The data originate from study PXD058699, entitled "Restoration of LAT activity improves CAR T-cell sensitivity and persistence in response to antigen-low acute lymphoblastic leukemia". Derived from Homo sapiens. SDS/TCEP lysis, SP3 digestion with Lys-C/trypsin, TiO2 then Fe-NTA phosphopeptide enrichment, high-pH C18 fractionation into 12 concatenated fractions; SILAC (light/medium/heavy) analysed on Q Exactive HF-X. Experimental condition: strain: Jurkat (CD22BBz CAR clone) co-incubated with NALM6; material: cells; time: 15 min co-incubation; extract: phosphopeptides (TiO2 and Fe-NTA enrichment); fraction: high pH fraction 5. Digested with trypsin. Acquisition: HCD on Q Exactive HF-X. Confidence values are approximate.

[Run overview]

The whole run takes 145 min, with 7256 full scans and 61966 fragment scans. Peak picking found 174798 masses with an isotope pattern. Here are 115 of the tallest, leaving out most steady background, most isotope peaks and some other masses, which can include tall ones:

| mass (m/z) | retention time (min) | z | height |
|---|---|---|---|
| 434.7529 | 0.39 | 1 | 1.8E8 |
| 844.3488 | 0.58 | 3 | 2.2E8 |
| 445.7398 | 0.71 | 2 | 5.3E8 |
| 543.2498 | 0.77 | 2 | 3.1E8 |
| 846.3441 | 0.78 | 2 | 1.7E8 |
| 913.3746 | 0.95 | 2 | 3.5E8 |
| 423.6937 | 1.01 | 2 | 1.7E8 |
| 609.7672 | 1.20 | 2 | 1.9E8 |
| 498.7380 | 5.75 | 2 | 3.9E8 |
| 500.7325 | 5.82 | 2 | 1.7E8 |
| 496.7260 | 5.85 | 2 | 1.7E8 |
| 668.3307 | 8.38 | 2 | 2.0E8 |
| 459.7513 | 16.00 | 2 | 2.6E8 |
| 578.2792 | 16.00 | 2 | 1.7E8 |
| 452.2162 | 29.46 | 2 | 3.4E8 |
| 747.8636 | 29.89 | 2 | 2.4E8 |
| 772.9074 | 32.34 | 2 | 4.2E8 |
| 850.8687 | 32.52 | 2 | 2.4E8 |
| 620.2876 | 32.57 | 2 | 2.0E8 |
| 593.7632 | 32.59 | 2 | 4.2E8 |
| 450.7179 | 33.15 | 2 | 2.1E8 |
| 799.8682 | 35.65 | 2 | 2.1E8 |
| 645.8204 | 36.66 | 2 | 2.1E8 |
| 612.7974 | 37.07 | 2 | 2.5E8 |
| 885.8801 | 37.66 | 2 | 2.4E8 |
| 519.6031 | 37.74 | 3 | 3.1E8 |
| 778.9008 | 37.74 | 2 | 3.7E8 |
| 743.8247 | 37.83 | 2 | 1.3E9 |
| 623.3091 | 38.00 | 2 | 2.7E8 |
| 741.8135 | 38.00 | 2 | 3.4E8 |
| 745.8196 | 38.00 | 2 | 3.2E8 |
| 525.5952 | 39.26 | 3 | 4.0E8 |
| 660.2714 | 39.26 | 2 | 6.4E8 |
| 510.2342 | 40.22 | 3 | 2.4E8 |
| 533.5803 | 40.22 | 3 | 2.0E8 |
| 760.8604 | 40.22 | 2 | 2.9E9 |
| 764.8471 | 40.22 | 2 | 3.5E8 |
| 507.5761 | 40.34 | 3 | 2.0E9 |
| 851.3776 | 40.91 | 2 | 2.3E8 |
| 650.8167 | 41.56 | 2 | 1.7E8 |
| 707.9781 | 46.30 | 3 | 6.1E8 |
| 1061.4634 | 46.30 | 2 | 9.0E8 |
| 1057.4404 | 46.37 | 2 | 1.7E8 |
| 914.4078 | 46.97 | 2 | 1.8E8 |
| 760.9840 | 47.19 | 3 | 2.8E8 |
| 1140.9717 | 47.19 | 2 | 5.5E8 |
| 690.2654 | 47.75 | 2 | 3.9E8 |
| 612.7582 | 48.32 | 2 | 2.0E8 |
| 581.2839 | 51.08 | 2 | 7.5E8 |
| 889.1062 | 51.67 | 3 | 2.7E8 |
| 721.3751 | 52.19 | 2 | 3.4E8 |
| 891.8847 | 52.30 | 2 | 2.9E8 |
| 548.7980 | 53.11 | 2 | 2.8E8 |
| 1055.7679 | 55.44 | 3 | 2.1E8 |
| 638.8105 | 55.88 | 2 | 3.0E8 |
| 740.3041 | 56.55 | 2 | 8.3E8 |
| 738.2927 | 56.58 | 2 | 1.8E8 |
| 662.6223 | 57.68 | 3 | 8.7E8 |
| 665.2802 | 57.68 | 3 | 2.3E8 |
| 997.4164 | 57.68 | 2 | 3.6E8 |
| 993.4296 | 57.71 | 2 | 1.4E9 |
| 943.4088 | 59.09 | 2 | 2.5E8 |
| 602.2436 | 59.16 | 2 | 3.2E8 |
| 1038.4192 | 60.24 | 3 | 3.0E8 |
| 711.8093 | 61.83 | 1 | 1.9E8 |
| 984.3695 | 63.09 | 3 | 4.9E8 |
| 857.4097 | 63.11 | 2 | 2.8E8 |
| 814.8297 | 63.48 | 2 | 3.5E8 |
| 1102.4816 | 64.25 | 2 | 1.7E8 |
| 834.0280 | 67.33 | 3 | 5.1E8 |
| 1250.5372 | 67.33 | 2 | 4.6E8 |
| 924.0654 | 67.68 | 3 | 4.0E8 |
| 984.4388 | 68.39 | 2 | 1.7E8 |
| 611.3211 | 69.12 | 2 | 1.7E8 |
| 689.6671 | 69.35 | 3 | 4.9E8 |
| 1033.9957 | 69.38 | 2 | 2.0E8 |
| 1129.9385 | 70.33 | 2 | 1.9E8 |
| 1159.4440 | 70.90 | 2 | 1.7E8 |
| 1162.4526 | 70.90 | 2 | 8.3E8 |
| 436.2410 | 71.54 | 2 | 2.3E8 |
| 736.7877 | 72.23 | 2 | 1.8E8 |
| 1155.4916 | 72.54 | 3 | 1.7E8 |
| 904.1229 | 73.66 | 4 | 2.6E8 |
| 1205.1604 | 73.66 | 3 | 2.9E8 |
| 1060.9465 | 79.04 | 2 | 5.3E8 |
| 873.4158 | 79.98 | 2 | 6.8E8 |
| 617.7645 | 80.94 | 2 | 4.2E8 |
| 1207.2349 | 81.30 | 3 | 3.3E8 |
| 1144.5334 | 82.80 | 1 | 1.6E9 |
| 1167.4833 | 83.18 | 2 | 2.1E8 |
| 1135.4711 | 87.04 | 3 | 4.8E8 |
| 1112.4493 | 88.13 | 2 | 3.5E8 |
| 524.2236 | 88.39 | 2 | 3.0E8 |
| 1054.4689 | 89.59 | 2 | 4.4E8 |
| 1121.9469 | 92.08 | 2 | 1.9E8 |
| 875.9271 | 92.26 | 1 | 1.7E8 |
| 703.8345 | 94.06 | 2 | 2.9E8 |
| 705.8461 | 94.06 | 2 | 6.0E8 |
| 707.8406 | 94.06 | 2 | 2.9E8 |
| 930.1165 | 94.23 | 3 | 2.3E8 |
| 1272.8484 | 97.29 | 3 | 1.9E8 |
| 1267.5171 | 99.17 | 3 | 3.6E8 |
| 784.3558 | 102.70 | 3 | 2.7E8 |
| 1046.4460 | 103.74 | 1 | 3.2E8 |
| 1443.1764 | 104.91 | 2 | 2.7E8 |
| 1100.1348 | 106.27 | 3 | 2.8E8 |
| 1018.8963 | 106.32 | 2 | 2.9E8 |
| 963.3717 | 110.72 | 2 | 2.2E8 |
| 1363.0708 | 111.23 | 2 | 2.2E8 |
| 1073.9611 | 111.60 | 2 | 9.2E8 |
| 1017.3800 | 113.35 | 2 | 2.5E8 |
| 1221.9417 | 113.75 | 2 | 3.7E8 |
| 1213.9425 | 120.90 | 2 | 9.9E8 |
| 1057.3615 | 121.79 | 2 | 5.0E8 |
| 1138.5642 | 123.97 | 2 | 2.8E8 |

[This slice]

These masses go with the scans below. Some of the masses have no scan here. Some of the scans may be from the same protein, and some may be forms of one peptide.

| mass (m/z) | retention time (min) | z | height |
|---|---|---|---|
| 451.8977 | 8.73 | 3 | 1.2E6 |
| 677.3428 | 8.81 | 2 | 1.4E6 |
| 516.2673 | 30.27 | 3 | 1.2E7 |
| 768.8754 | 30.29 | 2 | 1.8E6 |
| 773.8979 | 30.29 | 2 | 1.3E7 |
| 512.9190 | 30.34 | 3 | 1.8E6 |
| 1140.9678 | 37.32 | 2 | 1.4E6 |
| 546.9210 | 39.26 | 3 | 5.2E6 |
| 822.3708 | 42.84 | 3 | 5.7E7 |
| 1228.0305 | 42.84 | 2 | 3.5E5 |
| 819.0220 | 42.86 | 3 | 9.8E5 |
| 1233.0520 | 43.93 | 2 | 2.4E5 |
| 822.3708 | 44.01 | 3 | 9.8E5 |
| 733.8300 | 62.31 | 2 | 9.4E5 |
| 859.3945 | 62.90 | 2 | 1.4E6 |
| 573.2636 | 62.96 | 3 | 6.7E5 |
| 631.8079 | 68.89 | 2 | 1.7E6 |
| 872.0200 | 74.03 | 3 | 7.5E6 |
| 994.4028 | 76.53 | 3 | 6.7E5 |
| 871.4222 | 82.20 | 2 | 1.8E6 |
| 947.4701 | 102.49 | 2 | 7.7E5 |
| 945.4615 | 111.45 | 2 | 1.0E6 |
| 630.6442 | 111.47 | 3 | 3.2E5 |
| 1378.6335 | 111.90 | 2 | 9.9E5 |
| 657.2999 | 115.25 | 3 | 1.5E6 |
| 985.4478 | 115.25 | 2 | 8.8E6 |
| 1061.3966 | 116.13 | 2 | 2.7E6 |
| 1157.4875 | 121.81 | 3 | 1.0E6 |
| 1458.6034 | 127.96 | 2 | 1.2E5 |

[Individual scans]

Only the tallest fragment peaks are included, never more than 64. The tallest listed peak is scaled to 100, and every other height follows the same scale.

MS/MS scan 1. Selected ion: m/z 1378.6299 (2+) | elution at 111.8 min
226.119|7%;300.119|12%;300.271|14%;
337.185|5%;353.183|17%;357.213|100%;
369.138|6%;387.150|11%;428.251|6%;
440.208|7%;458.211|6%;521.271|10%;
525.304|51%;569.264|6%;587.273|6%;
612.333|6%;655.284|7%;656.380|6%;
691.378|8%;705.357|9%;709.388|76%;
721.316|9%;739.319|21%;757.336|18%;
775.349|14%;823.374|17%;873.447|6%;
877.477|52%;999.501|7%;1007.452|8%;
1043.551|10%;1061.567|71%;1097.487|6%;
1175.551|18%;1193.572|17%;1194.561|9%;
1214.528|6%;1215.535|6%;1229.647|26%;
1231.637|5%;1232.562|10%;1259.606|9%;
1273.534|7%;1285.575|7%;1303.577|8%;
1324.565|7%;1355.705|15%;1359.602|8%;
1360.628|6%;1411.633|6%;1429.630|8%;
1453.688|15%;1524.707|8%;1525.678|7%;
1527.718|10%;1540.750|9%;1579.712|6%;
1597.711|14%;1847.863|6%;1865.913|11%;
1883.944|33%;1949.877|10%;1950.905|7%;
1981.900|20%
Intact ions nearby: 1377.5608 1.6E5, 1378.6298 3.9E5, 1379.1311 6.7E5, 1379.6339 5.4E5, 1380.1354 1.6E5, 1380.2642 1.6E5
Ion assignments: 357.213 (y4), 709.388 (y8), 1061.567 (y12), 877.477 (y10), 525.304 (y6), 1883.944 (y21-H3PO4), 1229.647 (y14), 1981.900 (y21), 757.336 (b8-H2O), 353.183 (internal-PAPS), 1355.705 (y16-H3PO4), 1453.688 (y16), 775.349 (b8), 1597.711 (b17-H3PO4), 300.119 (internal-PSD), 387.150 (internal-SPSD), 521.271 (internal-PAPSPA), 1043.551 (y12-H2O), 1949.877 (b21-H3PO4), 1232.562 (b12), 691.378 (y8-H2O), 1429.630 (b15-H3PO4), 1524.707 (y17), 1303.577 (b13), 1285.575 (b13-H2O), 226.119 (internal-PAG), 1215.535 (b12-H2O iso1), 1360.628 (b14), 428.251 (y5), 1214.528 (b12-H2O), 612.333 (y7), 337.185 (internal-PAPA)
Shortlist:
- STSPSDSLPC[Carbamidomethyl]SLAGS[Phospho]PAPSPAPSPAPAGL: 90%

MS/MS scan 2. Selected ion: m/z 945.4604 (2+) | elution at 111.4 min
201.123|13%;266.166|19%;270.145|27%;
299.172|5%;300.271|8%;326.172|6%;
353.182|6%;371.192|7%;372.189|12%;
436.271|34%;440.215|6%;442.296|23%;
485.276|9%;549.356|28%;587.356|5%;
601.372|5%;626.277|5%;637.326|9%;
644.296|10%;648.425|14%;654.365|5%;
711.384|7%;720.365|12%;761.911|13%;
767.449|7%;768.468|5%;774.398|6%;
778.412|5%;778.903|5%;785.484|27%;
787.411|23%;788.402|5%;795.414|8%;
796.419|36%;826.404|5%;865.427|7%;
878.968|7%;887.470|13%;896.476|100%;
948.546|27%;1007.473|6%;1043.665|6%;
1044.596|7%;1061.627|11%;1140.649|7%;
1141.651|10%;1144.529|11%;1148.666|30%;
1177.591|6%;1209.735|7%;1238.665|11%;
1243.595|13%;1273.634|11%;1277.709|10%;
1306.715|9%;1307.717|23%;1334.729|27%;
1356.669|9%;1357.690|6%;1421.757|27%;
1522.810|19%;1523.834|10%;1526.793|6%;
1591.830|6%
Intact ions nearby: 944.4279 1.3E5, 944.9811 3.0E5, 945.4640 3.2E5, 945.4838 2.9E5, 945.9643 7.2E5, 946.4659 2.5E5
Ion assignments: 896.476 (parent-H3PO4++), 796.419 (y15-H3PO4++), 436.271 (y4), 1148.666 (y10), 549.356 (y5), 785.484 (y7), 948.546 (y8), 270.145 (b3-H3PO4), 1334.729 (y12), 1421.757 (y13), 1522.810 (y14), 266.166 (y2), 648.425 (y6), 201.123 (b2), 1243.595 (b12-H3PO4), 761.911 (y14++), 1061.627 (y9), 1144.529 (b11-H3PO4), 1277.709 (y11), 644.296 (b7-H3PO4), 1356.669 (b13-H3PO4), 371.192 (b4-H3PO4), 1044.596 (y9-NH3), 711.384 (y13++), 1526.793 (b15-H3PO4), 1007.473 (b10-H3PO4), 1591.830 (y15-H3PO4)
Shortlist:
- SLS[Phospho]TSGESLYHVLGLDK[Label:2H(4)]: 98%

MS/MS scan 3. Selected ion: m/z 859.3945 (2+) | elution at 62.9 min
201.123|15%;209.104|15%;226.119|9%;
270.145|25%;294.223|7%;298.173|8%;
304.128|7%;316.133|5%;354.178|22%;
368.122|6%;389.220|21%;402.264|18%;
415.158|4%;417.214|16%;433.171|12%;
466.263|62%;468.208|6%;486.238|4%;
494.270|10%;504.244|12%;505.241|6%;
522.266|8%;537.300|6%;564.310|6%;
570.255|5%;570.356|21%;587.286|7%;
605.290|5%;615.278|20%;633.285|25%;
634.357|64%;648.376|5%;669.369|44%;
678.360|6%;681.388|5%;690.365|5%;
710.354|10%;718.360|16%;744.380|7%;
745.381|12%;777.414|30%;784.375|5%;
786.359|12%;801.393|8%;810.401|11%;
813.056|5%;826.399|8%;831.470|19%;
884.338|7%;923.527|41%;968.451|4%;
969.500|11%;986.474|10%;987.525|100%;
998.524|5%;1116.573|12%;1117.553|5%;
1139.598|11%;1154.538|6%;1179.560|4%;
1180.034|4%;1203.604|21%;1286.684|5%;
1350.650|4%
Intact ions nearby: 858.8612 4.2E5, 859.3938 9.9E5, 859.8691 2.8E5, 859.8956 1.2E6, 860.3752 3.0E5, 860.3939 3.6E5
Ion assignments: 987.525 (y9), 634.357 (y6), 466.263 (y4), 923.527 (y9-CH4SO), 633.285 (b6-H3PO4), 270.145 (b3-H3PO4), 354.178 (internal-PQQ), 1203.604 (y11), 570.356 (y6-CH4SO), 402.264 (y4-CH4SO), 417.214 (b4-H3PO4), 201.123 (b2), 504.244 (b5-H3PO4), 1116.573 (y10), 745.381 (y7-NH3), 810.401 (parent-H3PO4++), 1139.598 (y11-CH4SO), 986.474 (b9-H3PO4), 494.270 (y9++), 710.354 (y13-H3PO4++), 226.119 (internal-PQ), 522.266 (internal-PQQPA), 298.173 (y2), 368.122 (b3), 537.300 (y5), 1154.538 (b11-H3PO4), 316.133 (internal-PAM[Oxidation]), 1350.650 (y12)
Shortlist:
- SLS[Phospho]FSEPQQPAPAM[Oxidation]K[Label:2H(4)]: 95%

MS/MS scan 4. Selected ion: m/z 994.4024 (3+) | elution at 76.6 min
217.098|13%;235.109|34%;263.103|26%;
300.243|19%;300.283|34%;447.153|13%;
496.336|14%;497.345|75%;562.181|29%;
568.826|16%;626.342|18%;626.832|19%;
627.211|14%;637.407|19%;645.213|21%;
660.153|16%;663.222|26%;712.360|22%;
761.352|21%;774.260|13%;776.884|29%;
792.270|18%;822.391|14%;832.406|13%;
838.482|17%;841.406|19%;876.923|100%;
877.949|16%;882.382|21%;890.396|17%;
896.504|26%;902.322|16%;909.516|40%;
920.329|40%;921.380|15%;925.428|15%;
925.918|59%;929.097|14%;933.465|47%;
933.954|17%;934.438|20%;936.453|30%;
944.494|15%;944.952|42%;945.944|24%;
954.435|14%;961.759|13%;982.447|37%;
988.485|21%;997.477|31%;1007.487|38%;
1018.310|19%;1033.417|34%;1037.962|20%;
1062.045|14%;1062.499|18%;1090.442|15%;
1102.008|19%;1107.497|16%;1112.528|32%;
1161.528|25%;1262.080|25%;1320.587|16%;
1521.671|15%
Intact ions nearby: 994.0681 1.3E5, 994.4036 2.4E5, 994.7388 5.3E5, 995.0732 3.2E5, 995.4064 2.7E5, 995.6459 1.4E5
Ion assignments: 876.923 (y17-H3PO4++), 497.345 (y4), 925.918 (y17++), 933.465 (y18-H3PO4++), 909.516 (y9-H3PO4), 920.329 (b8-H3PO4), 1007.487 (y9), 982.447 (y18++), 1033.417 (b9-H3PO4), 235.109 (a2), 1112.528 (y21-H3PO4++), 936.453 (y8), 562.181 (b5-H3PO4), 776.884 (y15-H3PO4++), 263.103 (b2), 663.222 (b6-H3PO4), 1161.528 (y21++), 712.360 (y14-H3PO4++), 761.352 (y14++), 1037.962 (y19-NH3++), 1102.008 (y20-H2O++), 637.407 (y6-H3PO4), 1018.310 (b8), 841.406 (y16-H3PO4++), 792.270 (b7-H3PO4), 626.342 (y12-H3PO4++), 838.482 (y8-H3PO4), 890.396 (y16++), 660.153 (b5), 568.826 (y11-H3PO4++), 1521.671 (y14), 961.759 (parent-H3PO4+++), 447.153 (b4-H3PO4)
Shortlist:
- FDDS[Phospho]DTEQIAEEGDDNLANSAS[Phospho]PSK[Label:2H(4)]R[Label:13C(6)]: 90%

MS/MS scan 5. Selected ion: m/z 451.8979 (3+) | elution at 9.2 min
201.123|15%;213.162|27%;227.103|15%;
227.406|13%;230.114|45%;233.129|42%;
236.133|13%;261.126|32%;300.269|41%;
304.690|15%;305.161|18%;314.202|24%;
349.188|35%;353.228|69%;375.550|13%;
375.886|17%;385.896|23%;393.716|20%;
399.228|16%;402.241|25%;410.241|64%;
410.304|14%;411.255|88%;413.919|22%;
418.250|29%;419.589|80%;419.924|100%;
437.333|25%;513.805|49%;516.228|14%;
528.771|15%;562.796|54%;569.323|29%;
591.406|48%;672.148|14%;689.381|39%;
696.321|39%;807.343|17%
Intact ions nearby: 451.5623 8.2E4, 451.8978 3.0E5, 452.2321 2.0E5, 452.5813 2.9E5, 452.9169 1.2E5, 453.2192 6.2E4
Ion assignments: 411.255 (y3), 562.796 (y9++), 513.805 (y9-H3PO4++), 230.114 (b2), 314.202 (y2), 516.228 (internal-SVR[Label:13C(6)]S[Phospho])
Shortlist:
- TQSVR[Label:13C(6)]S[Phospho]PTPYK[Label:2H(4)]: 25%
- TQSVR[Label:13C(6)]SPT[Phospho]PYK[Label:2H(4)]: 5%
- TQS[Phospho]VR[Label:13C(6)]SPTPYK[Label:2H(4)]: 5%
- something unlisted: 65%

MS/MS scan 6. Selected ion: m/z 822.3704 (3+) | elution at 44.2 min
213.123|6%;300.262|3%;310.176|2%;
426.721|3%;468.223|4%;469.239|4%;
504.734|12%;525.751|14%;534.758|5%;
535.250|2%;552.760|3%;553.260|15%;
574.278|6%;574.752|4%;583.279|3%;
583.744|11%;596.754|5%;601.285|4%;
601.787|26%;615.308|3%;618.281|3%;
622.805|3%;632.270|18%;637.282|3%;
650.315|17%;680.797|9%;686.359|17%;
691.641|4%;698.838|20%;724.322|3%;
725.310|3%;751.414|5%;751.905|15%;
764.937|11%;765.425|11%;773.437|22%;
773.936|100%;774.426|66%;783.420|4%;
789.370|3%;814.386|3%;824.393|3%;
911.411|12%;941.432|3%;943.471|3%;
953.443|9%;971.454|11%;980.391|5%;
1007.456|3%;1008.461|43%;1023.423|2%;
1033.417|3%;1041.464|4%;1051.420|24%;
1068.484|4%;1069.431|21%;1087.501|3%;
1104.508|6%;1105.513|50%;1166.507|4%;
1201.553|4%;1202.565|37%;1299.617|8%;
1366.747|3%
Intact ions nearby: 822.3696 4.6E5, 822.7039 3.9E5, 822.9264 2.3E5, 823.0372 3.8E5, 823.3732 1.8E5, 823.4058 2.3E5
Ion assignments: 1105.513 (y10), 1008.461 (y9), 1202.565 (y11), 601.787 (y11++), 1051.420 (b9-H2O), 1069.431 (b9), 698.838 (y13++), 632.270 (b11++), 686.359 (internal-PPR[Label:13C(6)]EEA), 650.315 (y12++), 553.260 (y10++), 911.411 (y8), 504.734 (y9++), 971.454 (b9-H3PO4), 583.744 (b10++), 680.797 (b12++), 1299.617 (y12), 980.391 (b8-H2O), 534.758 (b10-H3PO4++), 469.239 (y4), 583.279 (b11-H3PO4++), 1087.501 (y10-H2O), 637.282 (internal-PPPTED)
Shortlist:
- ESS[Phospho]PPR[Label:13C(6)]EEAPPPPPPTEDSC[Carbamidomethyl]AK[Label:2H(4)]: 65%
- ES[Phospho]SPPR[Label:13C(6)]EEAPPPPPPTEDSC[Carbamidomethyl]AK[Label:2H(4)]: 25%

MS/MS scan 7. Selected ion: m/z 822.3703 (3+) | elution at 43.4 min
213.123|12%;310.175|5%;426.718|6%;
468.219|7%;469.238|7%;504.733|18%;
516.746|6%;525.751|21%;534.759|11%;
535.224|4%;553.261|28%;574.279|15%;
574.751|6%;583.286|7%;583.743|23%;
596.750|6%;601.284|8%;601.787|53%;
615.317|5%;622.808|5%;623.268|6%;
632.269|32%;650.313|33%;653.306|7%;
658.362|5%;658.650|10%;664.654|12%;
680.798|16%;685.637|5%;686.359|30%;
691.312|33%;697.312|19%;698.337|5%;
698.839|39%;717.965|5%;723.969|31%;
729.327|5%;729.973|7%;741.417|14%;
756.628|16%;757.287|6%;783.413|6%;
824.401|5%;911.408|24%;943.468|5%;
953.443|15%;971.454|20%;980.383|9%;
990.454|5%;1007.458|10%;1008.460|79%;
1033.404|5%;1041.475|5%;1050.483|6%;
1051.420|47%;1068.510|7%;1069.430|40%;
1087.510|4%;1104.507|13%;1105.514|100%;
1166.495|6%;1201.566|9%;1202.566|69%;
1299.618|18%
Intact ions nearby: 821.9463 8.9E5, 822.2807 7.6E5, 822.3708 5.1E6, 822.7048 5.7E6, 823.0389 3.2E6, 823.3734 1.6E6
Ion assignments: 1105.514 (y10), 1008.460 (y9), 1202.566 (y11), 601.787 (y11++), 1051.420 (b9-H2O), 1069.430 (b9), 698.839 (y13++), 650.313 (y12++), 632.269 (b11++), 686.359 (internal-PPR[Label:13C(6)]EEA), 553.261 (y10++), 911.408 (y8), 583.743 (b10++), 971.454 (b9-H3PO4), 1299.618 (y12), 504.733 (y9++), 680.798 (b12++), 534.759 (b10-H3PO4++), 980.383 (b8-H2O), 583.286 (b11-H3PO4++), 469.238 (y4), 1068.510 (b10-H3PO4), 623.268 (b11-H2O++), 990.454 (y9-H2O), 729.327 (b13++), 615.317 (internal-PPR[Label:13C(6)]EE), 1087.510 (y10-H2O)
Shortlist:
- ESS[Phospho]PPR[Label:13C(6)]EEAPPPPPPTEDSC[Carbamidomethyl]AK[Label:2H(4)]: 65%
- ES[Phospho]SPPR[Label:13C(6)]EEAPPPPPPTEDSC[Carbamidomethyl]AK[Label:2H(4)]: 20%

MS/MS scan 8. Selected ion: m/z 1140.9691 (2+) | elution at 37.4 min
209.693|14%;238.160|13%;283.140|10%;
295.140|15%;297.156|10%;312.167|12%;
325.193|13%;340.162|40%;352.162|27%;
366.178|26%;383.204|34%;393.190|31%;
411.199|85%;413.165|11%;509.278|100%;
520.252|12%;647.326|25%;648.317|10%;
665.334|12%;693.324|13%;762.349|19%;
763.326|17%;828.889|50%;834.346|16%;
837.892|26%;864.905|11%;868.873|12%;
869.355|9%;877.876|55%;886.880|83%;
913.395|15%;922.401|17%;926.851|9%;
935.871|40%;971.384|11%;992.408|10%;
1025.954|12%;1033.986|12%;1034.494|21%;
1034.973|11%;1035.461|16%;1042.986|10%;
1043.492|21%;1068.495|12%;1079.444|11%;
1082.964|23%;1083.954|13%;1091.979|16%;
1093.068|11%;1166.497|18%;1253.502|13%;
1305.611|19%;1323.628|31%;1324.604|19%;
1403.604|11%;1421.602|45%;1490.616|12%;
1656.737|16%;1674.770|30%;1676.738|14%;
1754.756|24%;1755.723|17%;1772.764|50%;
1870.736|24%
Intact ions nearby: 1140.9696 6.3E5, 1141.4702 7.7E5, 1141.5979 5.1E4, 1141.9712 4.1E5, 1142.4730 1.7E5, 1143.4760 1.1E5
Ion assignments: 509.278 (y5), 411.199 (b6), 886.880 (y20-H3PO4++), 1772.764 (y20-H3PO4), 1421.602 (y15), 935.871 (y20++), 340.162 (b5), 383.204 (a6), 393.190 (b6-H2O), 1323.628 (y15-H3PO4), 1870.736 (y20), 762.349 (b11-H3PO4), 1166.497 (y12), 922.401 (y21-H3PO4++), 1091.979 (parent-H3PO4++), 834.346 (y8), 325.193 (y3), 1253.502 (y13), 693.324 (b10), 238.160 (y2), 1083.954 (y24++), 1068.495 (y12-H3PO4), 312.167 (a5), 1490.616 (y16-H3PO4), 665.334 (y7-H3PO4), 1403.604 (y15-H2O), 971.384 (y21++), 1079.444 (y11), 283.140 (internal-GPGA), 992.408 (y10), 297.156 (internal-PGAA), 926.851 (y20-H2O++)
Shortlist:
- GGPGAAPGGAS[Phospho]PASSSSAASS[Phospho]PSSGR[Label:13C(6)]: 90%
- GGPGAAPGGAS[Phospho]PASSSSAAS[Phospho]SPSSGR[Label:13C(6)]: 5%

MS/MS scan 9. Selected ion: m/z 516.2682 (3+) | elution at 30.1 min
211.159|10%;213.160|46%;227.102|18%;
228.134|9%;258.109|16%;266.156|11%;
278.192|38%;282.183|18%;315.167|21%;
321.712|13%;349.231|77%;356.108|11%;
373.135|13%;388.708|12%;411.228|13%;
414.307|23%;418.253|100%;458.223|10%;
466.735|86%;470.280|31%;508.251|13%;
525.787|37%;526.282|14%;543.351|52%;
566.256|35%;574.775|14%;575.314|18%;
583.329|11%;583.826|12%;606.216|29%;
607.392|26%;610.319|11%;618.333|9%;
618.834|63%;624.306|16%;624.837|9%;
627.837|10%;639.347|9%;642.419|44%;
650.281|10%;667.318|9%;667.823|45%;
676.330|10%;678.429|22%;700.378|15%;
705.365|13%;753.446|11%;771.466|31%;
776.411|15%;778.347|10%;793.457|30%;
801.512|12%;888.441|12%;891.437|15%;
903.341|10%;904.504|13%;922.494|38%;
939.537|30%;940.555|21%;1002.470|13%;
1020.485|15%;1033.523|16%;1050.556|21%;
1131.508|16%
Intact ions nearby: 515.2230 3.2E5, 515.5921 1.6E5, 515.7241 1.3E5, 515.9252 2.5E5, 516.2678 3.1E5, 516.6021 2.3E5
Ion assignments: 418.253 (y4-H3PO4), 349.231 (y3), 618.834 (y12-H3PO4++), 213.160 (b2), 667.823 (y12++), 922.494 (y9-H3PO4), 525.787 (y10-H3PO4++), 566.256 (y10-NH3++), 793.457 (y8-H3PO4), 607.392 (y6-H3PO4), 678.429 (y7-H3PO4), 315.167 (internal-SVQ), 1050.556 (y10-H3PO4), 282.183 (b3-H2O), 575.314 (y11-H3PO4++), 624.306 (y11++), 1131.508 (y10-NH3), 258.109 (internal-QE), 776.411 (y7), 1020.485 (y9), 891.437 (y8), 574.775 (y10++), 705.365 (y6), 1002.470 (y9-H2O), 373.135 (internal-QED), 388.708 (y7++), 228.134 (internal-VQ), 639.347 (b6-NH3)
Shortlist:
- LVSVQEDAGK[Label:2H(4)]S[Phospho]PAR[Label:13C(6)]: 99%

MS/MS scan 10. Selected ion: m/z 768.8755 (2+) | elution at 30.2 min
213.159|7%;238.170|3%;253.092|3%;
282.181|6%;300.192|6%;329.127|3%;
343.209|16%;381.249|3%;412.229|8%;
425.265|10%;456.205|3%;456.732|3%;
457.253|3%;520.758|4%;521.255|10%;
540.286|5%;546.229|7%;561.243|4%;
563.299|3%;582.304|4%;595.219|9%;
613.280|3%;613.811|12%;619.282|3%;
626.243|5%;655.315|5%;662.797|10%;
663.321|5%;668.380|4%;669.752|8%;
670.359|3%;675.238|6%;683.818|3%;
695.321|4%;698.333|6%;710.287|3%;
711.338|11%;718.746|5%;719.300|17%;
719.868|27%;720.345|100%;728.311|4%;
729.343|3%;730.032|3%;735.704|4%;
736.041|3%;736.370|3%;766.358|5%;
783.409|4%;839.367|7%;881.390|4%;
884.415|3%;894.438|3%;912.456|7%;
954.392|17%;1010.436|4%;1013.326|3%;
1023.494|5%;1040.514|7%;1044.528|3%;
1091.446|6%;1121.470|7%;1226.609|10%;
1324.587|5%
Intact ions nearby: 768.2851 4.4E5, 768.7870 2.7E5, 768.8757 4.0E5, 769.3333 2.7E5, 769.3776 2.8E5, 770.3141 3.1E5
Compared with scan 9, this peptide measures about 10.05 Da lighter. Recurring here: scan 9's b2. Shifted by that mass, divided by the ion's charge: that scan's y6 to 695.321, y7 to 766.358, y8 to 881.390, y9 to 1010.436, y11++ to 619.282.
Ion assignments: 343.209 (y3), 613.811 (y12-H3PO4++), 1226.609 (y12-H3PO4), 662.797 (y12++), 412.229 (y4-H3PO4), 1121.470 (y10-NH3), 1040.514 (y10-H3PO4), 213.159 (b2), 912.456 (y9-H3PO4), 282.181 (b3-H2O), 300.192 (b3), 1324.587 (y12), 766.358 (y7), 1010.436 (y9), 520.758 (y10-H3PO4++), 668.380 (y7-H3PO4), 783.409 (y8-H3PO4), 695.321 (y6), 881.390 (y8), 381.249 (b4-H2O), 619.282 (y11++), 456.732 (y9-H3PO4++)
Shortlist:
- LVSVQEDAGKS[Phospho]PAR: 99%

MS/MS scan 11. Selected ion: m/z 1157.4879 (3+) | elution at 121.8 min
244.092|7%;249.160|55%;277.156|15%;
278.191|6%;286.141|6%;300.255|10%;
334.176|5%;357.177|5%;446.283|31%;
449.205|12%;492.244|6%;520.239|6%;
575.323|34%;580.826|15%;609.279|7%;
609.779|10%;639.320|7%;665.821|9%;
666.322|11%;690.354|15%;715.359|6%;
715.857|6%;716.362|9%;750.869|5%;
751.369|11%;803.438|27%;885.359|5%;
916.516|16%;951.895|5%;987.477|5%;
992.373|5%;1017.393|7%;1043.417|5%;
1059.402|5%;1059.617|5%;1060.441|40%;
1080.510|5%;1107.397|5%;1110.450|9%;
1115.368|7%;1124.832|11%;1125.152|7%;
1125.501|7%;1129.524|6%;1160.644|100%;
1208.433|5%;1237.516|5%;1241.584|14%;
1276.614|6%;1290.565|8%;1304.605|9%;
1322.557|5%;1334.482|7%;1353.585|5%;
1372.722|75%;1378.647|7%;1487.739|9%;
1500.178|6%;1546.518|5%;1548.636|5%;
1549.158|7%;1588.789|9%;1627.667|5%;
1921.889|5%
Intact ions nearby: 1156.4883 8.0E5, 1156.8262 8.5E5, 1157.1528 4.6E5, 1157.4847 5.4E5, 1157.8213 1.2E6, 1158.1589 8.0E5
Ion assignments: 1160.644 (y10), 1372.722 (y12), 249.160 (a2), 575.323 (y5), 446.283 (y4), 803.438 (y7), 916.516 (y8), 690.354 (y6), 277.156 (b2), 580.826 (y10++), 1241.584 (y22-H3PO4++), 449.205 (b4), 1124.832 (parent-H3PO4+++), 1487.739 (y13), 1588.789 (y14), 1290.565 (y22++), 244.092 (internal-GDA), 492.244 (a5), 278.191 (y2), 286.141 (internal-LGD), 520.239 (b5), 992.373 (b17++), 1353.585 (y24-H3PO4++), 334.176 (b3), 357.177 (internal-LGDA)
Shortlist:
- YLGDAFGS[Phospho]PQT[Phospho]DHGFETDPDPFLLDEPAPR[Label:13C(6)]: 90%
- YLGDAFGS[Phospho]PQTDHGFET[Phospho]DPDPFLLDEPAPR[Label:13C(6)]: 5%

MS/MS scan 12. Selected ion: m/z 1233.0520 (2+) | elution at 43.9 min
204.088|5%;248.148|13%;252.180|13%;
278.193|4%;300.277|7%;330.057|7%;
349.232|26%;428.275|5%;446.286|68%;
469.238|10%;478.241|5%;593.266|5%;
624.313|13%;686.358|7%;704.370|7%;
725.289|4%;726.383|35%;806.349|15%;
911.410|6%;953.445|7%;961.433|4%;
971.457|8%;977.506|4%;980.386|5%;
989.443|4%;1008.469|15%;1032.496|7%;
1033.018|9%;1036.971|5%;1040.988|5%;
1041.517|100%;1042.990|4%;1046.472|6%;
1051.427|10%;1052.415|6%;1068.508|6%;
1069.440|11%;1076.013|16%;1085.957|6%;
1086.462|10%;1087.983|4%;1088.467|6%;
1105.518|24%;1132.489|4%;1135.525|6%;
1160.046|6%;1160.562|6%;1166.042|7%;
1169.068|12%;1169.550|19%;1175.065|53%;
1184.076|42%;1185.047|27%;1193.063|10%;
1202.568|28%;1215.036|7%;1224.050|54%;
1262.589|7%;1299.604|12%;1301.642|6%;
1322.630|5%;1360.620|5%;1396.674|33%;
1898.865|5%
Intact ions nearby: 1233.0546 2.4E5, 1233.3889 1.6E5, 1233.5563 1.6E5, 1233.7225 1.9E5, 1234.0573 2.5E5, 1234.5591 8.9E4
Ion assignments: 1041.517 (y19++), 1224.050 (parent-H2O++), 1396.674 (y13), 1202.568 (y11), 1105.518 (y10), 1008.469 (y9), 1069.440 (b9), 469.238 (y4), 1051.427 (b9-H2O), 971.457 (b9-H3PO4), 686.358 (internal-PPR[Label:13C(6)]EEA), 1068.508 (b10-H3PO4), 911.410 (y8), 980.386 (b8-H2O)
Shortlist:
- ESS[Phospho]PPR[Label:13C(6)]EEAPPPPPPTEDSC[Carbamidomethyl]AK[Label:2H(4)]: 80%
- ES[Phospho]SPPR[Label:13C(6)]EEAPPPPPPTEDSC[Carbamidomethyl]AK[Label:2H(4)]: 10%

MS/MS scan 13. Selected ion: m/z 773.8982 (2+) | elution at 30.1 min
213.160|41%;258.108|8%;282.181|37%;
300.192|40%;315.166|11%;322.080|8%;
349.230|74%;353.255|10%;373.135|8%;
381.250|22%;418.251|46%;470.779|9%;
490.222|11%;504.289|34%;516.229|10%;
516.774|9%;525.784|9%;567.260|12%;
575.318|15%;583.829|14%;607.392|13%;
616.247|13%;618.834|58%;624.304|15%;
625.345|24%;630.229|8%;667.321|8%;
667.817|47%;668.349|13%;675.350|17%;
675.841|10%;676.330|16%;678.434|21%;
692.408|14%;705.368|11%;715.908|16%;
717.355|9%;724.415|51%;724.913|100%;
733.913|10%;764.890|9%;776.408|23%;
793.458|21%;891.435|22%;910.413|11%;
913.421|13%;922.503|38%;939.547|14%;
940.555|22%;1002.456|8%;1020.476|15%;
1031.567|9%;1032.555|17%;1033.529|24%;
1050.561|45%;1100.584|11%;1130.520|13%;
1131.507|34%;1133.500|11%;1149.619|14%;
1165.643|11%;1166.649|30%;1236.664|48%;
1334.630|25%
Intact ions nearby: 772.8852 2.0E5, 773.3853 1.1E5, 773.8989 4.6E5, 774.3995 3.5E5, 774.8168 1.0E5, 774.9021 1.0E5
The same neutral mass as scan 9, in a different charge state and at about the same time. The peaks in common include scan 9's b2, y3, y6, y7, y8, y9, y11++ and y12++.
Ion assignments: 724.913 (parent-H3PO4++), 349.230 (y3), 618.834 (y12-H3PO4++), 1236.664 (y12-H3PO4), 667.817 (y12++), 418.251 (y4-H3PO4), 1050.561 (y10-H3PO4), 213.160 (b2), 300.192 (b3), 922.503 (y9-H3PO4), 282.181 (b3-H2O), 1131.507 (y10-NH3), 1334.630 (y12), 776.408 (y7), 381.250 (b4-H2O), 891.435 (y8), 793.458 (y8-H3PO4), 678.434 (y7-H3PO4), 575.318 (y11-H3PO4++), 624.304 (y11++), 1020.476 (y9), 1149.619 (y11-H3PO4), 1130.520 (y10-H2O), 607.392 (y6-H3PO4), 1100.584 (b11-H3PO4), 315.166 (internal-SVQ), 705.368 (y6), 516.229 (y4), 525.784 (y10-H3PO4++), 1031.567 (b10), 764.890 (parent-H2O++), 717.355 (y13++), 1002.456 (y9-H2O), 258.108 (internal-QE), 373.135 (internal-QED)
Shortlist:
- LVSVQEDAGK[Label:2H(4)]S[Phospho]PAR[Label:13C(6)]: 99%

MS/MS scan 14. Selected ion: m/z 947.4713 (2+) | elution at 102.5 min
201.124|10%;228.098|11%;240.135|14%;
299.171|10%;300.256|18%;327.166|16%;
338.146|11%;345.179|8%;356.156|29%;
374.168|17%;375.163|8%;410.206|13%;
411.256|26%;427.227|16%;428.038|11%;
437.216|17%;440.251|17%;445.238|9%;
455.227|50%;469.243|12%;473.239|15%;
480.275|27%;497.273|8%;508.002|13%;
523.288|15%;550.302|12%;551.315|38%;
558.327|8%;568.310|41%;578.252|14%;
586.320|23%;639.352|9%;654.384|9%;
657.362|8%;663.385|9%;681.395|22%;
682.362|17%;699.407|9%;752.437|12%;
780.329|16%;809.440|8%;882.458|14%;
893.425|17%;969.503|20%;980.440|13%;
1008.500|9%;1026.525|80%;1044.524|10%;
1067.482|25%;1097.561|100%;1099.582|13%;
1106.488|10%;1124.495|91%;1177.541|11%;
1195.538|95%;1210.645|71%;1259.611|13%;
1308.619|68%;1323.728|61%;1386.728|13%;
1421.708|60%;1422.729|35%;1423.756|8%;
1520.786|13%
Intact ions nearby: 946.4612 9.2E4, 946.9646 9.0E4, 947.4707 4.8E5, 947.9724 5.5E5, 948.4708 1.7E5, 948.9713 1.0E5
Ion assignments: 1097.561 (y11-H3PO4), 1195.538 (y11), 1124.495 (y10), 1026.525 (y10-H3PO4), 1210.645 (y12-H3PO4), 1308.619 (y12), 1323.728 (y13-H3PO4), 1421.708 (y13), 455.227 (b6-H2O), 568.310 (b7-H2O), 551.315 (y5-H3PO4), 356.156 (b5-H2O), 480.275 (y4-H3PO4), 411.256 (y3), 1067.482 (y9), 586.320 (b7), 681.395 (b8-H2O), 969.503 (y9-H3PO4), 374.168 (b5), 682.362 (y6-H3PO4), 893.425 (y7), 780.329 (y6), 473.239 (b6), 578.252 (y4), 882.458 (y8-H3PO4), 1520.786 (y14), 980.440 (y8), 752.437 (b9-H2O), 1177.541 (y11-H2O), 201.124 (internal-TV), 1106.488 (y10-H2O), 699.407 (b8), 445.238 (a6), 345.179 (internal-SGTV), 809.440 (b10-H2O), 558.327 (a7)
Shortlist:
- GASGTVLLAGSSLMAS[Phospho]PYK[Label:2H(4)]: 99%

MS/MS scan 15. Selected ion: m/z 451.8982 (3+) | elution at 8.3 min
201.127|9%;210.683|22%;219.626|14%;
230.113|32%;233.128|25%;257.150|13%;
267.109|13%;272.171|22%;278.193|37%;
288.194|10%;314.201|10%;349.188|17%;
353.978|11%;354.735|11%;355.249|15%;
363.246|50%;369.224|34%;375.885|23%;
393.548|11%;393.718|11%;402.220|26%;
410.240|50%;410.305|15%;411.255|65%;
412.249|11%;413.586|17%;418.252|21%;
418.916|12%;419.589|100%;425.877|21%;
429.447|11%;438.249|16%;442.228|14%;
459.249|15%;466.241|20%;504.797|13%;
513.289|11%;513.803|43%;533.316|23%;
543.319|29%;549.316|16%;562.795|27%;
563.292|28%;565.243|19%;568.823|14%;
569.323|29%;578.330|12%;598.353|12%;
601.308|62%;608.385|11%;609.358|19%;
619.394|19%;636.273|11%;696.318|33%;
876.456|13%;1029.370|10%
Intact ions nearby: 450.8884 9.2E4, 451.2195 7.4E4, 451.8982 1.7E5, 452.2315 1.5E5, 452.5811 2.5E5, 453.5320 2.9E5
Ion assignments: 411.255 (y3), 513.803 (y9-H3PO4++), 230.113 (b2), 563.292 (y9++ iso1), 562.795 (y9++), 609.358 (y5), 578.330 (b5), 314.201 (y2)
Shortlist:
- TQSVR[Label:13C(6)]S[Phospho]PTPYK[Label:2H(4)]: 85%
- TQSVR[Label:13C(6)]SPT[Phospho]PYK[Label:2H(4)]: 5%
- TQS[Phospho]VR[Label:13C(6)]SPTPYK[Label:2H(4)]: 5%

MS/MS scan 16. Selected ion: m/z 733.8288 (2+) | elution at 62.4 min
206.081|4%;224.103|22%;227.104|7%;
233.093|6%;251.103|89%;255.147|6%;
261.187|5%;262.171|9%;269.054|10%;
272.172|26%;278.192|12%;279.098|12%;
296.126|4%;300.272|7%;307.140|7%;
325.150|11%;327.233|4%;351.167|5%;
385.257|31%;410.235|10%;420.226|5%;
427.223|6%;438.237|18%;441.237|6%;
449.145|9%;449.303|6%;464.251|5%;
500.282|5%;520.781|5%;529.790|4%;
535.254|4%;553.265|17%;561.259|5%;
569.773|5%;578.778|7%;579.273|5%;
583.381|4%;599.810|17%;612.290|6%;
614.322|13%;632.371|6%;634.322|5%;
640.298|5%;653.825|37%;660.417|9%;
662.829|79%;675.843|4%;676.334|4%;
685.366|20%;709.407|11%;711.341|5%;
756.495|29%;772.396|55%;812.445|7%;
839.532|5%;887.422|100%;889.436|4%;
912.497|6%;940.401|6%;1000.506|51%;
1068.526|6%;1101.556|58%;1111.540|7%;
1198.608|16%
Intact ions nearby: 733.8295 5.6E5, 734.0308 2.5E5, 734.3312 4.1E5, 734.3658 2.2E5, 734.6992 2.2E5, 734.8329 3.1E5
Ion assignments: 887.422 (y8), 1101.556 (y10), 772.396 (y7), 1000.506 (y9), 385.257 (y3), 272.172 (y2), 685.366 (y6), 599.810 (y11++), 1198.608 (y11), 614.322 (y5), 269.054 (b2), 449.145 (b4-H2O), 255.147 (y2-NH3), 634.322 (y12-H3PO4++), 500.282 (y4)
Shortlist:
- TS[Phospho]PTLDSANDLPR: 95%

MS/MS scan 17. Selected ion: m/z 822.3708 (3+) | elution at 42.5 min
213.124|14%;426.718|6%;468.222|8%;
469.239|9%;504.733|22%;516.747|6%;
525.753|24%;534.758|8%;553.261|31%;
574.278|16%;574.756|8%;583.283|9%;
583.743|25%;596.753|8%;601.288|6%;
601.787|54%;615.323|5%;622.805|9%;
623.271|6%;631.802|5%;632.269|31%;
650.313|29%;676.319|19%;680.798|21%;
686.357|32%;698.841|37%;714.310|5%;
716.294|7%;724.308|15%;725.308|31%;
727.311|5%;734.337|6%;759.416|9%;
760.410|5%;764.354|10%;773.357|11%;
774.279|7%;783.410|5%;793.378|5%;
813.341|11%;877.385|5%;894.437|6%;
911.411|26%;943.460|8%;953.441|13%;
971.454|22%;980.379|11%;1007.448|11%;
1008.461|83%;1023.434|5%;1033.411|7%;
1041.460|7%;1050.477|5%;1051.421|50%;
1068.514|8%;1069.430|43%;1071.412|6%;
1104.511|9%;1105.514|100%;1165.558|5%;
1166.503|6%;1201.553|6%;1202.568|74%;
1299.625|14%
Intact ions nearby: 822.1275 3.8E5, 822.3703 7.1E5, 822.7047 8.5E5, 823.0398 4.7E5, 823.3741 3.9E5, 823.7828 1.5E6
Ion assignments: 1105.514 (y10), 1008.461 (y9), 1202.568 (y11), 601.787 (y11++), 1051.421 (b9-H2O), 1069.430 (b9), 698.841 (y13++), 686.357 (internal-PPR[Label:13C(6)]EEA), 553.261 (y10++), 632.269 (b11++), 650.313 (y12++), 911.411 (y8), 583.743 (b10++), 504.733 (y9++), 971.454 (b9-H3PO4), 680.798 (b12++), 1299.625 (y12), 980.379 (b8-H2O), 583.283 (b11-H3PO4++), 469.239 (y4), 534.758 (b10-H3PO4++), 1068.514 (b10-H3PO4), 623.271 (b11-H2O++), 615.323 (internal-PPR[Label:13C(6)]EE), 1165.558 (b11-H3PO4)
Shortlist:
- ESS[Phospho]PPR[Label:13C(6)]EEAPPPPPPTEDSC[Carbamidomethyl]AK[Label:2H(4)]: 65%
- ES[Phospho]SPPR[Label:13C(6)]EEAPPPPPPTEDSC[Carbamidomethyl]AK[Label:2H(4)]: 20%

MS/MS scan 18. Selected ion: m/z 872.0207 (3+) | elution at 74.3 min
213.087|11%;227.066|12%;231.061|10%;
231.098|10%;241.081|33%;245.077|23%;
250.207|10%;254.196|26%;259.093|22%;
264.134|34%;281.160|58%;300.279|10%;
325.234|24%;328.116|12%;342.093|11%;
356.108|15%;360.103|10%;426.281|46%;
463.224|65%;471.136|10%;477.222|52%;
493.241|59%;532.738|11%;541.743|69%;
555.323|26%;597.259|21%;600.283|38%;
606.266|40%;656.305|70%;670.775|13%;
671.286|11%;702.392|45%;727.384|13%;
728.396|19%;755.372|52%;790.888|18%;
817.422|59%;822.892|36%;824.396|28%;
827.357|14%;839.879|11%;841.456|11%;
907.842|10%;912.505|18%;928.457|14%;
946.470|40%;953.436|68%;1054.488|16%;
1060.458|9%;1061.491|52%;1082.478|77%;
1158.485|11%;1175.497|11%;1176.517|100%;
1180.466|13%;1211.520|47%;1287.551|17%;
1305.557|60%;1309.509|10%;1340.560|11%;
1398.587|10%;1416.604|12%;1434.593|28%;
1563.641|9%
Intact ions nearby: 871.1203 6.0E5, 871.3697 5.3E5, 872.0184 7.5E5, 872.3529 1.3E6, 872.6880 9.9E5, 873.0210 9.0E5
Ion assignments: 463.224 (y3), 600.283 (b5), 245.077 (b2), 356.108 (b3-H2O), 227.066 (b2-H2O), 1175.497 (b10)
Shortlist:
- DEELLTESEENDSEEGSEEM[Oxidation]YK[Label:13C(6)]: 35%
- something unlisted: 65%

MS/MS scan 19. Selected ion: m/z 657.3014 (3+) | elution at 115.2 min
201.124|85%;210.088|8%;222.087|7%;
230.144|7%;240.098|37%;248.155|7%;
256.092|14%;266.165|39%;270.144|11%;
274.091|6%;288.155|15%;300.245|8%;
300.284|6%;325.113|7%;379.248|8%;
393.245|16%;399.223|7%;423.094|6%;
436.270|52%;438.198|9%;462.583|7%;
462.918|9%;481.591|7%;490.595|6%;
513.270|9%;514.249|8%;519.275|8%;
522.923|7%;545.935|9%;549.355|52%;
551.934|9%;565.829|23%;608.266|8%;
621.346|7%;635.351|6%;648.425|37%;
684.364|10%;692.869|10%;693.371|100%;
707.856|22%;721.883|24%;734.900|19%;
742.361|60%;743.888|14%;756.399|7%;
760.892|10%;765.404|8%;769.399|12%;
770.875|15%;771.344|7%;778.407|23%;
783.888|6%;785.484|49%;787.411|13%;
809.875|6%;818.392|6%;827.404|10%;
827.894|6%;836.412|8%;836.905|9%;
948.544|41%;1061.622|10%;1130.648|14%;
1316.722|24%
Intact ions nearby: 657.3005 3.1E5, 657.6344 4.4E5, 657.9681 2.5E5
Relative to scan 2, this peptide measures about 79.98 Da heavier. Recurring here: that scan's b2, y2, y4, y5, y6, y7, y8 and y9.
Ion assignments: 201.124 (b2), 742.361 (y13-H3PO4++), 549.355 (y5), 436.270 (y4), 785.484 (y7), 948.544 (y8), 266.165 (y2), 648.425 (y6), 1316.722 (y12-H3PO4), 565.829 (y10-H3PO4++), 707.856 (y12++), 393.245 (y7++), 288.155 (b3), 1130.648 (y10-H3PO4), 270.144 (b3-H2O), 1061.622 (y9), 379.248 (y3), 399.223 (internal-LGLD), 248.155 (y2-H2O)
Shortlist:
- SLSTS[Phospho]GES[Phospho]LYHVLGLDK[Label:2H(4)]: 95%

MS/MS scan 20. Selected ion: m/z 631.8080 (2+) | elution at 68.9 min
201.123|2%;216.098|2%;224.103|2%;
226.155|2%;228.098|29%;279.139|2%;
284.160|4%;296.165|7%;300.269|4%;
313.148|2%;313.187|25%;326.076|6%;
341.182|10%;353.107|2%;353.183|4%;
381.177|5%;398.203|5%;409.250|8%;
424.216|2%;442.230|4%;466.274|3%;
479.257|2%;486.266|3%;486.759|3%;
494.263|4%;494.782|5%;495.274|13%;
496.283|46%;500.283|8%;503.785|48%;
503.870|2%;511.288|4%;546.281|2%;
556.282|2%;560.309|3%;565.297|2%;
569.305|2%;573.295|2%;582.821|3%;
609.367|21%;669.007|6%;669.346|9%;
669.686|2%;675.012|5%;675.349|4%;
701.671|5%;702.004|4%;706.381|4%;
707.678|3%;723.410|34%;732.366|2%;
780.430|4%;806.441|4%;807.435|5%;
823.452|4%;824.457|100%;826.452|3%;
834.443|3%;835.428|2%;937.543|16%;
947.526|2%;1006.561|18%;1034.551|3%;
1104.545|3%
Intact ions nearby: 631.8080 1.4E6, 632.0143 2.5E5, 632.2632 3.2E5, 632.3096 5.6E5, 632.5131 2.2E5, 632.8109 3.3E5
Ion assignments: 824.457 (y7), 503.785 (y9-H3PO4++), 496.283 (y4), 723.410 (y6), 228.098 (b3-H3PO4), 609.367 (y5), 1006.561 (y9-H3PO4), 937.543 (y8), 341.182 (b4-H3PO4), 409.250 (y3), 296.165 (y2), 326.076 (b3), 807.435 (y7-NH3), 442.230 (b5-H3PO4), 806.441 (y7-H2O), 706.381 (y6-NH3), 582.821 (parent-H3PO4++), 1104.545 (y9), 279.139 (y2-NH3), 479.257 (y4-NH3), 216.098 (internal-TN), 201.123 (internal-LS)
Shortlist:
- SAS[Phospho]ITNLSLDR[Label:13C(6)]: 99%

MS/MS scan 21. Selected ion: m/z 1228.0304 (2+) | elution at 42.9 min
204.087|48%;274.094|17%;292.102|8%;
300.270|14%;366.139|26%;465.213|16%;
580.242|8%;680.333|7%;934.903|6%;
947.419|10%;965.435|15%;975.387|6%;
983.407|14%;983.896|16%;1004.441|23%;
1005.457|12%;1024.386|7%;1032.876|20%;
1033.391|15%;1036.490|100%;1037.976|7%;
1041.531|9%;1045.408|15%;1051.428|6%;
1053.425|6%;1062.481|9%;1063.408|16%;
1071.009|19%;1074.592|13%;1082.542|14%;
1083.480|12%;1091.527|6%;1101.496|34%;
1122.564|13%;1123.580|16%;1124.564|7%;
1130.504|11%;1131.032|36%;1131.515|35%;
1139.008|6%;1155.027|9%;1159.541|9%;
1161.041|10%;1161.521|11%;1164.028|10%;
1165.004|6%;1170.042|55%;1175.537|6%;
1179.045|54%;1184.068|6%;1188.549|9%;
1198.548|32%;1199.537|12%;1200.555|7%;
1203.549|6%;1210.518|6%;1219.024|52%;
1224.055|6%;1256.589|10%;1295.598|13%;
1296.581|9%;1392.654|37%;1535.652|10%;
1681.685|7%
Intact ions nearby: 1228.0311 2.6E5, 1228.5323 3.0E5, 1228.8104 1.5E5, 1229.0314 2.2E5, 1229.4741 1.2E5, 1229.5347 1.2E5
Ion assignments: 1036.490 (y19++), 1179.045 (parent-H3PO4++), 1219.024 (parent-H2O++), 1392.654 (y13), 1101.496 (y10), 1198.548 (y11), 1004.441 (y9), 1071.009 (y20-H3PO4++), 465.213 (y4), 1063.408 (b9), 1045.408 (b9-H2O), 965.435 (b9-H3PO4), 1295.598 (y12), 1083.480 (y10-H2O), 1256.589 (b12-H3PO4), 1159.541 (b11-H3PO4), 1062.481 (b10-H3PO4), 580.242 (y5)
Shortlist:
- ESS[Phospho]PPREEAPPPPPPTEDSC[Carbamidomethyl]AK: 85%
- something unlisted: 15%

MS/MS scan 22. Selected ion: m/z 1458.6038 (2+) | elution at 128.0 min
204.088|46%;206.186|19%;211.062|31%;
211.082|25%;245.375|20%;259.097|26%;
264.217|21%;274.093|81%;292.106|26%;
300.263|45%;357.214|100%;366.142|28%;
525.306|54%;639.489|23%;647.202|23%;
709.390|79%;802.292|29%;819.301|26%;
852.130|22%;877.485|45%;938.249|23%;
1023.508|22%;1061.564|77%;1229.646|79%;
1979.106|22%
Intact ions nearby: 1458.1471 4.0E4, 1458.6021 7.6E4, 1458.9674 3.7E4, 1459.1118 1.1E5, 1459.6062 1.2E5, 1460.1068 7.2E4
Ion assignments: 357.214 (y4), 709.390 (y8), 1229.646 (y14), 1061.564 (y12), 525.306 (y6), 877.485 (y10)
Shortlist:
- STS[Phospho]PSDS[Phospho]LPC[Carbamidomethyl]SLAGS[Phospho]PAPSPAPSPAPAGL: 15%
- S[Phospho]TSPSDS[Phospho]LPC[Carbamidomethyl]SLAGS[Phospho]PAPSPAPSPAPAGL: 5%
- STSPSDS[Phospho]LPC[Carbamidomethyl]S[Phospho]LAGS[Phospho]PAPSPAPSPAPAGL: 5%
- something unlisted: 75%

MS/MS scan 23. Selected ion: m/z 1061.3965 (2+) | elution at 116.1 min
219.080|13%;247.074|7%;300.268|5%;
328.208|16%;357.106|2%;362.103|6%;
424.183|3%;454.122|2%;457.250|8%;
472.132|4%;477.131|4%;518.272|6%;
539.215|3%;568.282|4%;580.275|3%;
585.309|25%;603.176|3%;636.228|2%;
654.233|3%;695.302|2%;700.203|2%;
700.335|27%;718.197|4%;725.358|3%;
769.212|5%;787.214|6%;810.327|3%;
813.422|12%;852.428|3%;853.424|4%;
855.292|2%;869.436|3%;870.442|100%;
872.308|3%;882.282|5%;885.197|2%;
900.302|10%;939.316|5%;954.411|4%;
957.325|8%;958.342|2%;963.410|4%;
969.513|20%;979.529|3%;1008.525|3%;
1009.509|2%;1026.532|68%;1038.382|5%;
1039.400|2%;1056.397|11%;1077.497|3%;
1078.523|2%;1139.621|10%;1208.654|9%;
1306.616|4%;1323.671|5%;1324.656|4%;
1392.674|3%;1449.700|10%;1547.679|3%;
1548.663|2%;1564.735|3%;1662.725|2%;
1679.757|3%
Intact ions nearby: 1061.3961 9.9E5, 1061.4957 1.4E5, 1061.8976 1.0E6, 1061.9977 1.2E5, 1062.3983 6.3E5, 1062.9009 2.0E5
Ion assignments: 870.442 (y7), 1026.532 (y9), 700.335 (y5), 585.309 (y4), 969.513 (y8), 328.208 (y2), 219.080 (a2), 813.422 (y6), 1139.621 (y10), 457.250 (y3), 247.074 (b2), 362.103 (b3), 1323.671 (y12-H3PO4), 1306.616 (y11), 477.131 (b4), 853.424 (y7-NH3), 718.197 (b7-H3PO4), 568.282 (y4-NH3), 1547.679 (y14-H3PO4), 852.428 (y7-H2O), 1008.525 (y9-H2O), 603.176 (b6-H3PO4), 1662.725 (y15-H3PO4), 1009.509 (y9-NH3), 885.197 (b8-H3PO4)
Shortlist:
- DMDDGS[Phospho]DS[Phospho]LGVGLDQEFR[Label:13C(6)]: 99%

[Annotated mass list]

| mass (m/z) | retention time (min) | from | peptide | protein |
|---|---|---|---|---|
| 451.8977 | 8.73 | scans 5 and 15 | TQSVR[Label:13C(6)]S[Phospho]PTPYK[Label:2H(4)] (site uncertain) | PIKFYVE |
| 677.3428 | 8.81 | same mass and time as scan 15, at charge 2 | TQSVR[Label:13C(6)]S[Phospho]PTPYK[Label:2H(4)] (site uncertain) | PIKFYVE |
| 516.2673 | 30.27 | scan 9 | LVSVQEDAGK[Label:2H(4)]S[Phospho]PAR[Label:13C(6)] | PIKFYVE |
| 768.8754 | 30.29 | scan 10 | LVSVQEDAGKS[Phospho]PAR | PIKFYVE |
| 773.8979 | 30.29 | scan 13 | LVSVQEDAGK[Label:2H(4)]S[Phospho]PAR[Label:13C(6)] | PIKFYVE |
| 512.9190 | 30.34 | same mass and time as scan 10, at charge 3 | LVSVQEDAGKS[Phospho]PAR | PIKFYVE |
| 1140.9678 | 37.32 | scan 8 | GGPGAAPGGAS[Phospho]PASSSSAASS[Phospho]PSSGR[Label:13C(6)] (site uncertain) | KLF16 |
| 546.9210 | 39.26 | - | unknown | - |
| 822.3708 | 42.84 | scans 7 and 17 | ESS[Phospho]PPR[Label:13C(6)]EEAPPPPPPTEDSC[Carbamidomethyl]AK[Label:2H(4)] (site uncertain) | SATB2 |
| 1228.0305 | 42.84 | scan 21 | ESS[Phospho]PPREEAPPPPPPTEDSC[Carbamidomethyl]AK | SATB2 |
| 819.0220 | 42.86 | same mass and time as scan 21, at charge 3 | ESS[Phospho]PPREEAPPPPPPTEDSC[Carbamidomethyl]AK | SATB2 |
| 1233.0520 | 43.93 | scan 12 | ESS[Phospho]PPR[Label:13C(6)]EEAPPPPPPTEDSC[Carbamidomethyl]AK[Label:2H(4)] (site uncertain) | SATB2 |
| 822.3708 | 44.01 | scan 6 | ESS[Phospho]PPR[Label:13C(6)]EEAPPPPPPTEDSC[Carbamidomethyl]AK[Label:2H(4)] (site uncertain) | SATB2 |
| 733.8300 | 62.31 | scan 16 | TS[Phospho]PTLDSANDLPR | PIKFYVE |
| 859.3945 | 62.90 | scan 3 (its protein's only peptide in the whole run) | SLS[Phospho]FSEPQQPAPAM[Oxidation]K[Label:2H(4)] | ZNF395 (rests on one peptide) |
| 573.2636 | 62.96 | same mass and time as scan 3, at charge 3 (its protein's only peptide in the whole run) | SLS[Phospho]FSEPQQPAPAM[Oxidation]K[Label:2H(4)] | ZNF395 (rests on one peptide) |
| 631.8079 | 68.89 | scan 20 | SAS[Phospho]ITNLSLDR[Label:13C(6)] | PIKFYVE |
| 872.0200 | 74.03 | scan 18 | DEELLTESEENDSEEGSEEM[Oxidation]YK[Label:13C(6)] (only a guess) | SATB2, if the peptide is right |
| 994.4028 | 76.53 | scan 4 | FDDS[Phospho]DTEQIAEEGDDNLANSAS[Phospho]PSK[Label:2H(4)]R[Label:13C(6)] | PIKFYVE |
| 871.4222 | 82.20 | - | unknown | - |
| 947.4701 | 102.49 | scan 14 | GASGTVLLAGSSLMAS[Phospho]PYK[Label:2H(4)] | UBN1 |
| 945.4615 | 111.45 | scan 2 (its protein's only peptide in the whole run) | SLS[Phospho]TSGESLYHVLGLDK[Label:2H(4)] | DNAJC5 (rests on one peptide) |
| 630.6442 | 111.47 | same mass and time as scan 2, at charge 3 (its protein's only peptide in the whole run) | SLS[Phospho]TSGESLYHVLGLDK[Label:2H(4)] | DNAJC5 (rests on one peptide) |
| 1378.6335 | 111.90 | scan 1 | STSPSDSLPC[Carbamidomethyl]SLAGS[Phospho]PAPSPAPSPAPAGL | KLF16 |
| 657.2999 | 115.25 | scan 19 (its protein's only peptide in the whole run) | SLSTS[Phospho]GES[Phospho]LYHVLGLDK[Label:2H(4)] | DNAJC5 (rests on one peptide) |
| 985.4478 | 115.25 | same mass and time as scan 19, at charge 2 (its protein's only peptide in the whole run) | SLSTS[Phospho]GES[Phospho]LYHVLGLDK[Label:2H(4)] | DNAJC5 (rests on one peptide) |
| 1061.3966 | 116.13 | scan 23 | DMDDGS[Phospho]DS[Phospho]LGVGLDQEFR[Label:13C(6)] | UBN1 |
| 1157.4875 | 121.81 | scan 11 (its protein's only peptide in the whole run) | YLGDAFGS[Phospho]PQT[Phospho]DHGFETDPDPFLLDEPAPR[Label:13C(6)] (site uncertain) | ZNF395 (rests on one peptide) |
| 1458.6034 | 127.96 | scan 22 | STS[Phospho]PSDS[Phospho]LPC[Carbamidomethyl]SLAGS[Phospho]PAPSPAPSPAPAGL (only a guess) | KLF16, if the peptide is right |

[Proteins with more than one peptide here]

- Scans 1 and 8: 2 peptides of Krueppel-like factor 16 (KLF16, Q9BXK1). These scans cover residues 89-114 and 224-252 of its 252 residues. Scan 22 may belong here too.
- Scans 3 and 11: 2 peptides of Zinc finger protein 395 (ZNF395, Q9H8N7). These scans cover residues 241-270 and 447-461 of its 513 residues.
- Scans 4, 9, 10, 13, 15, 16 and 20: 5 peptides of 1-phosphatidylinositol 3-phosphate 5-kinase (PIKFYVE, Q9Y2I7). These scans cover residues 7-19, 83-93, 289-302, 305-315 and 472-497 of its 2098 residues. Scan 5 may belong here too.
- Scans 14 and 23: 2 peptides of Ubinuclein-1 (UBN1, Q9NPG3). These scans cover residues 331-348 and 1010-1028 of its 1134 residues.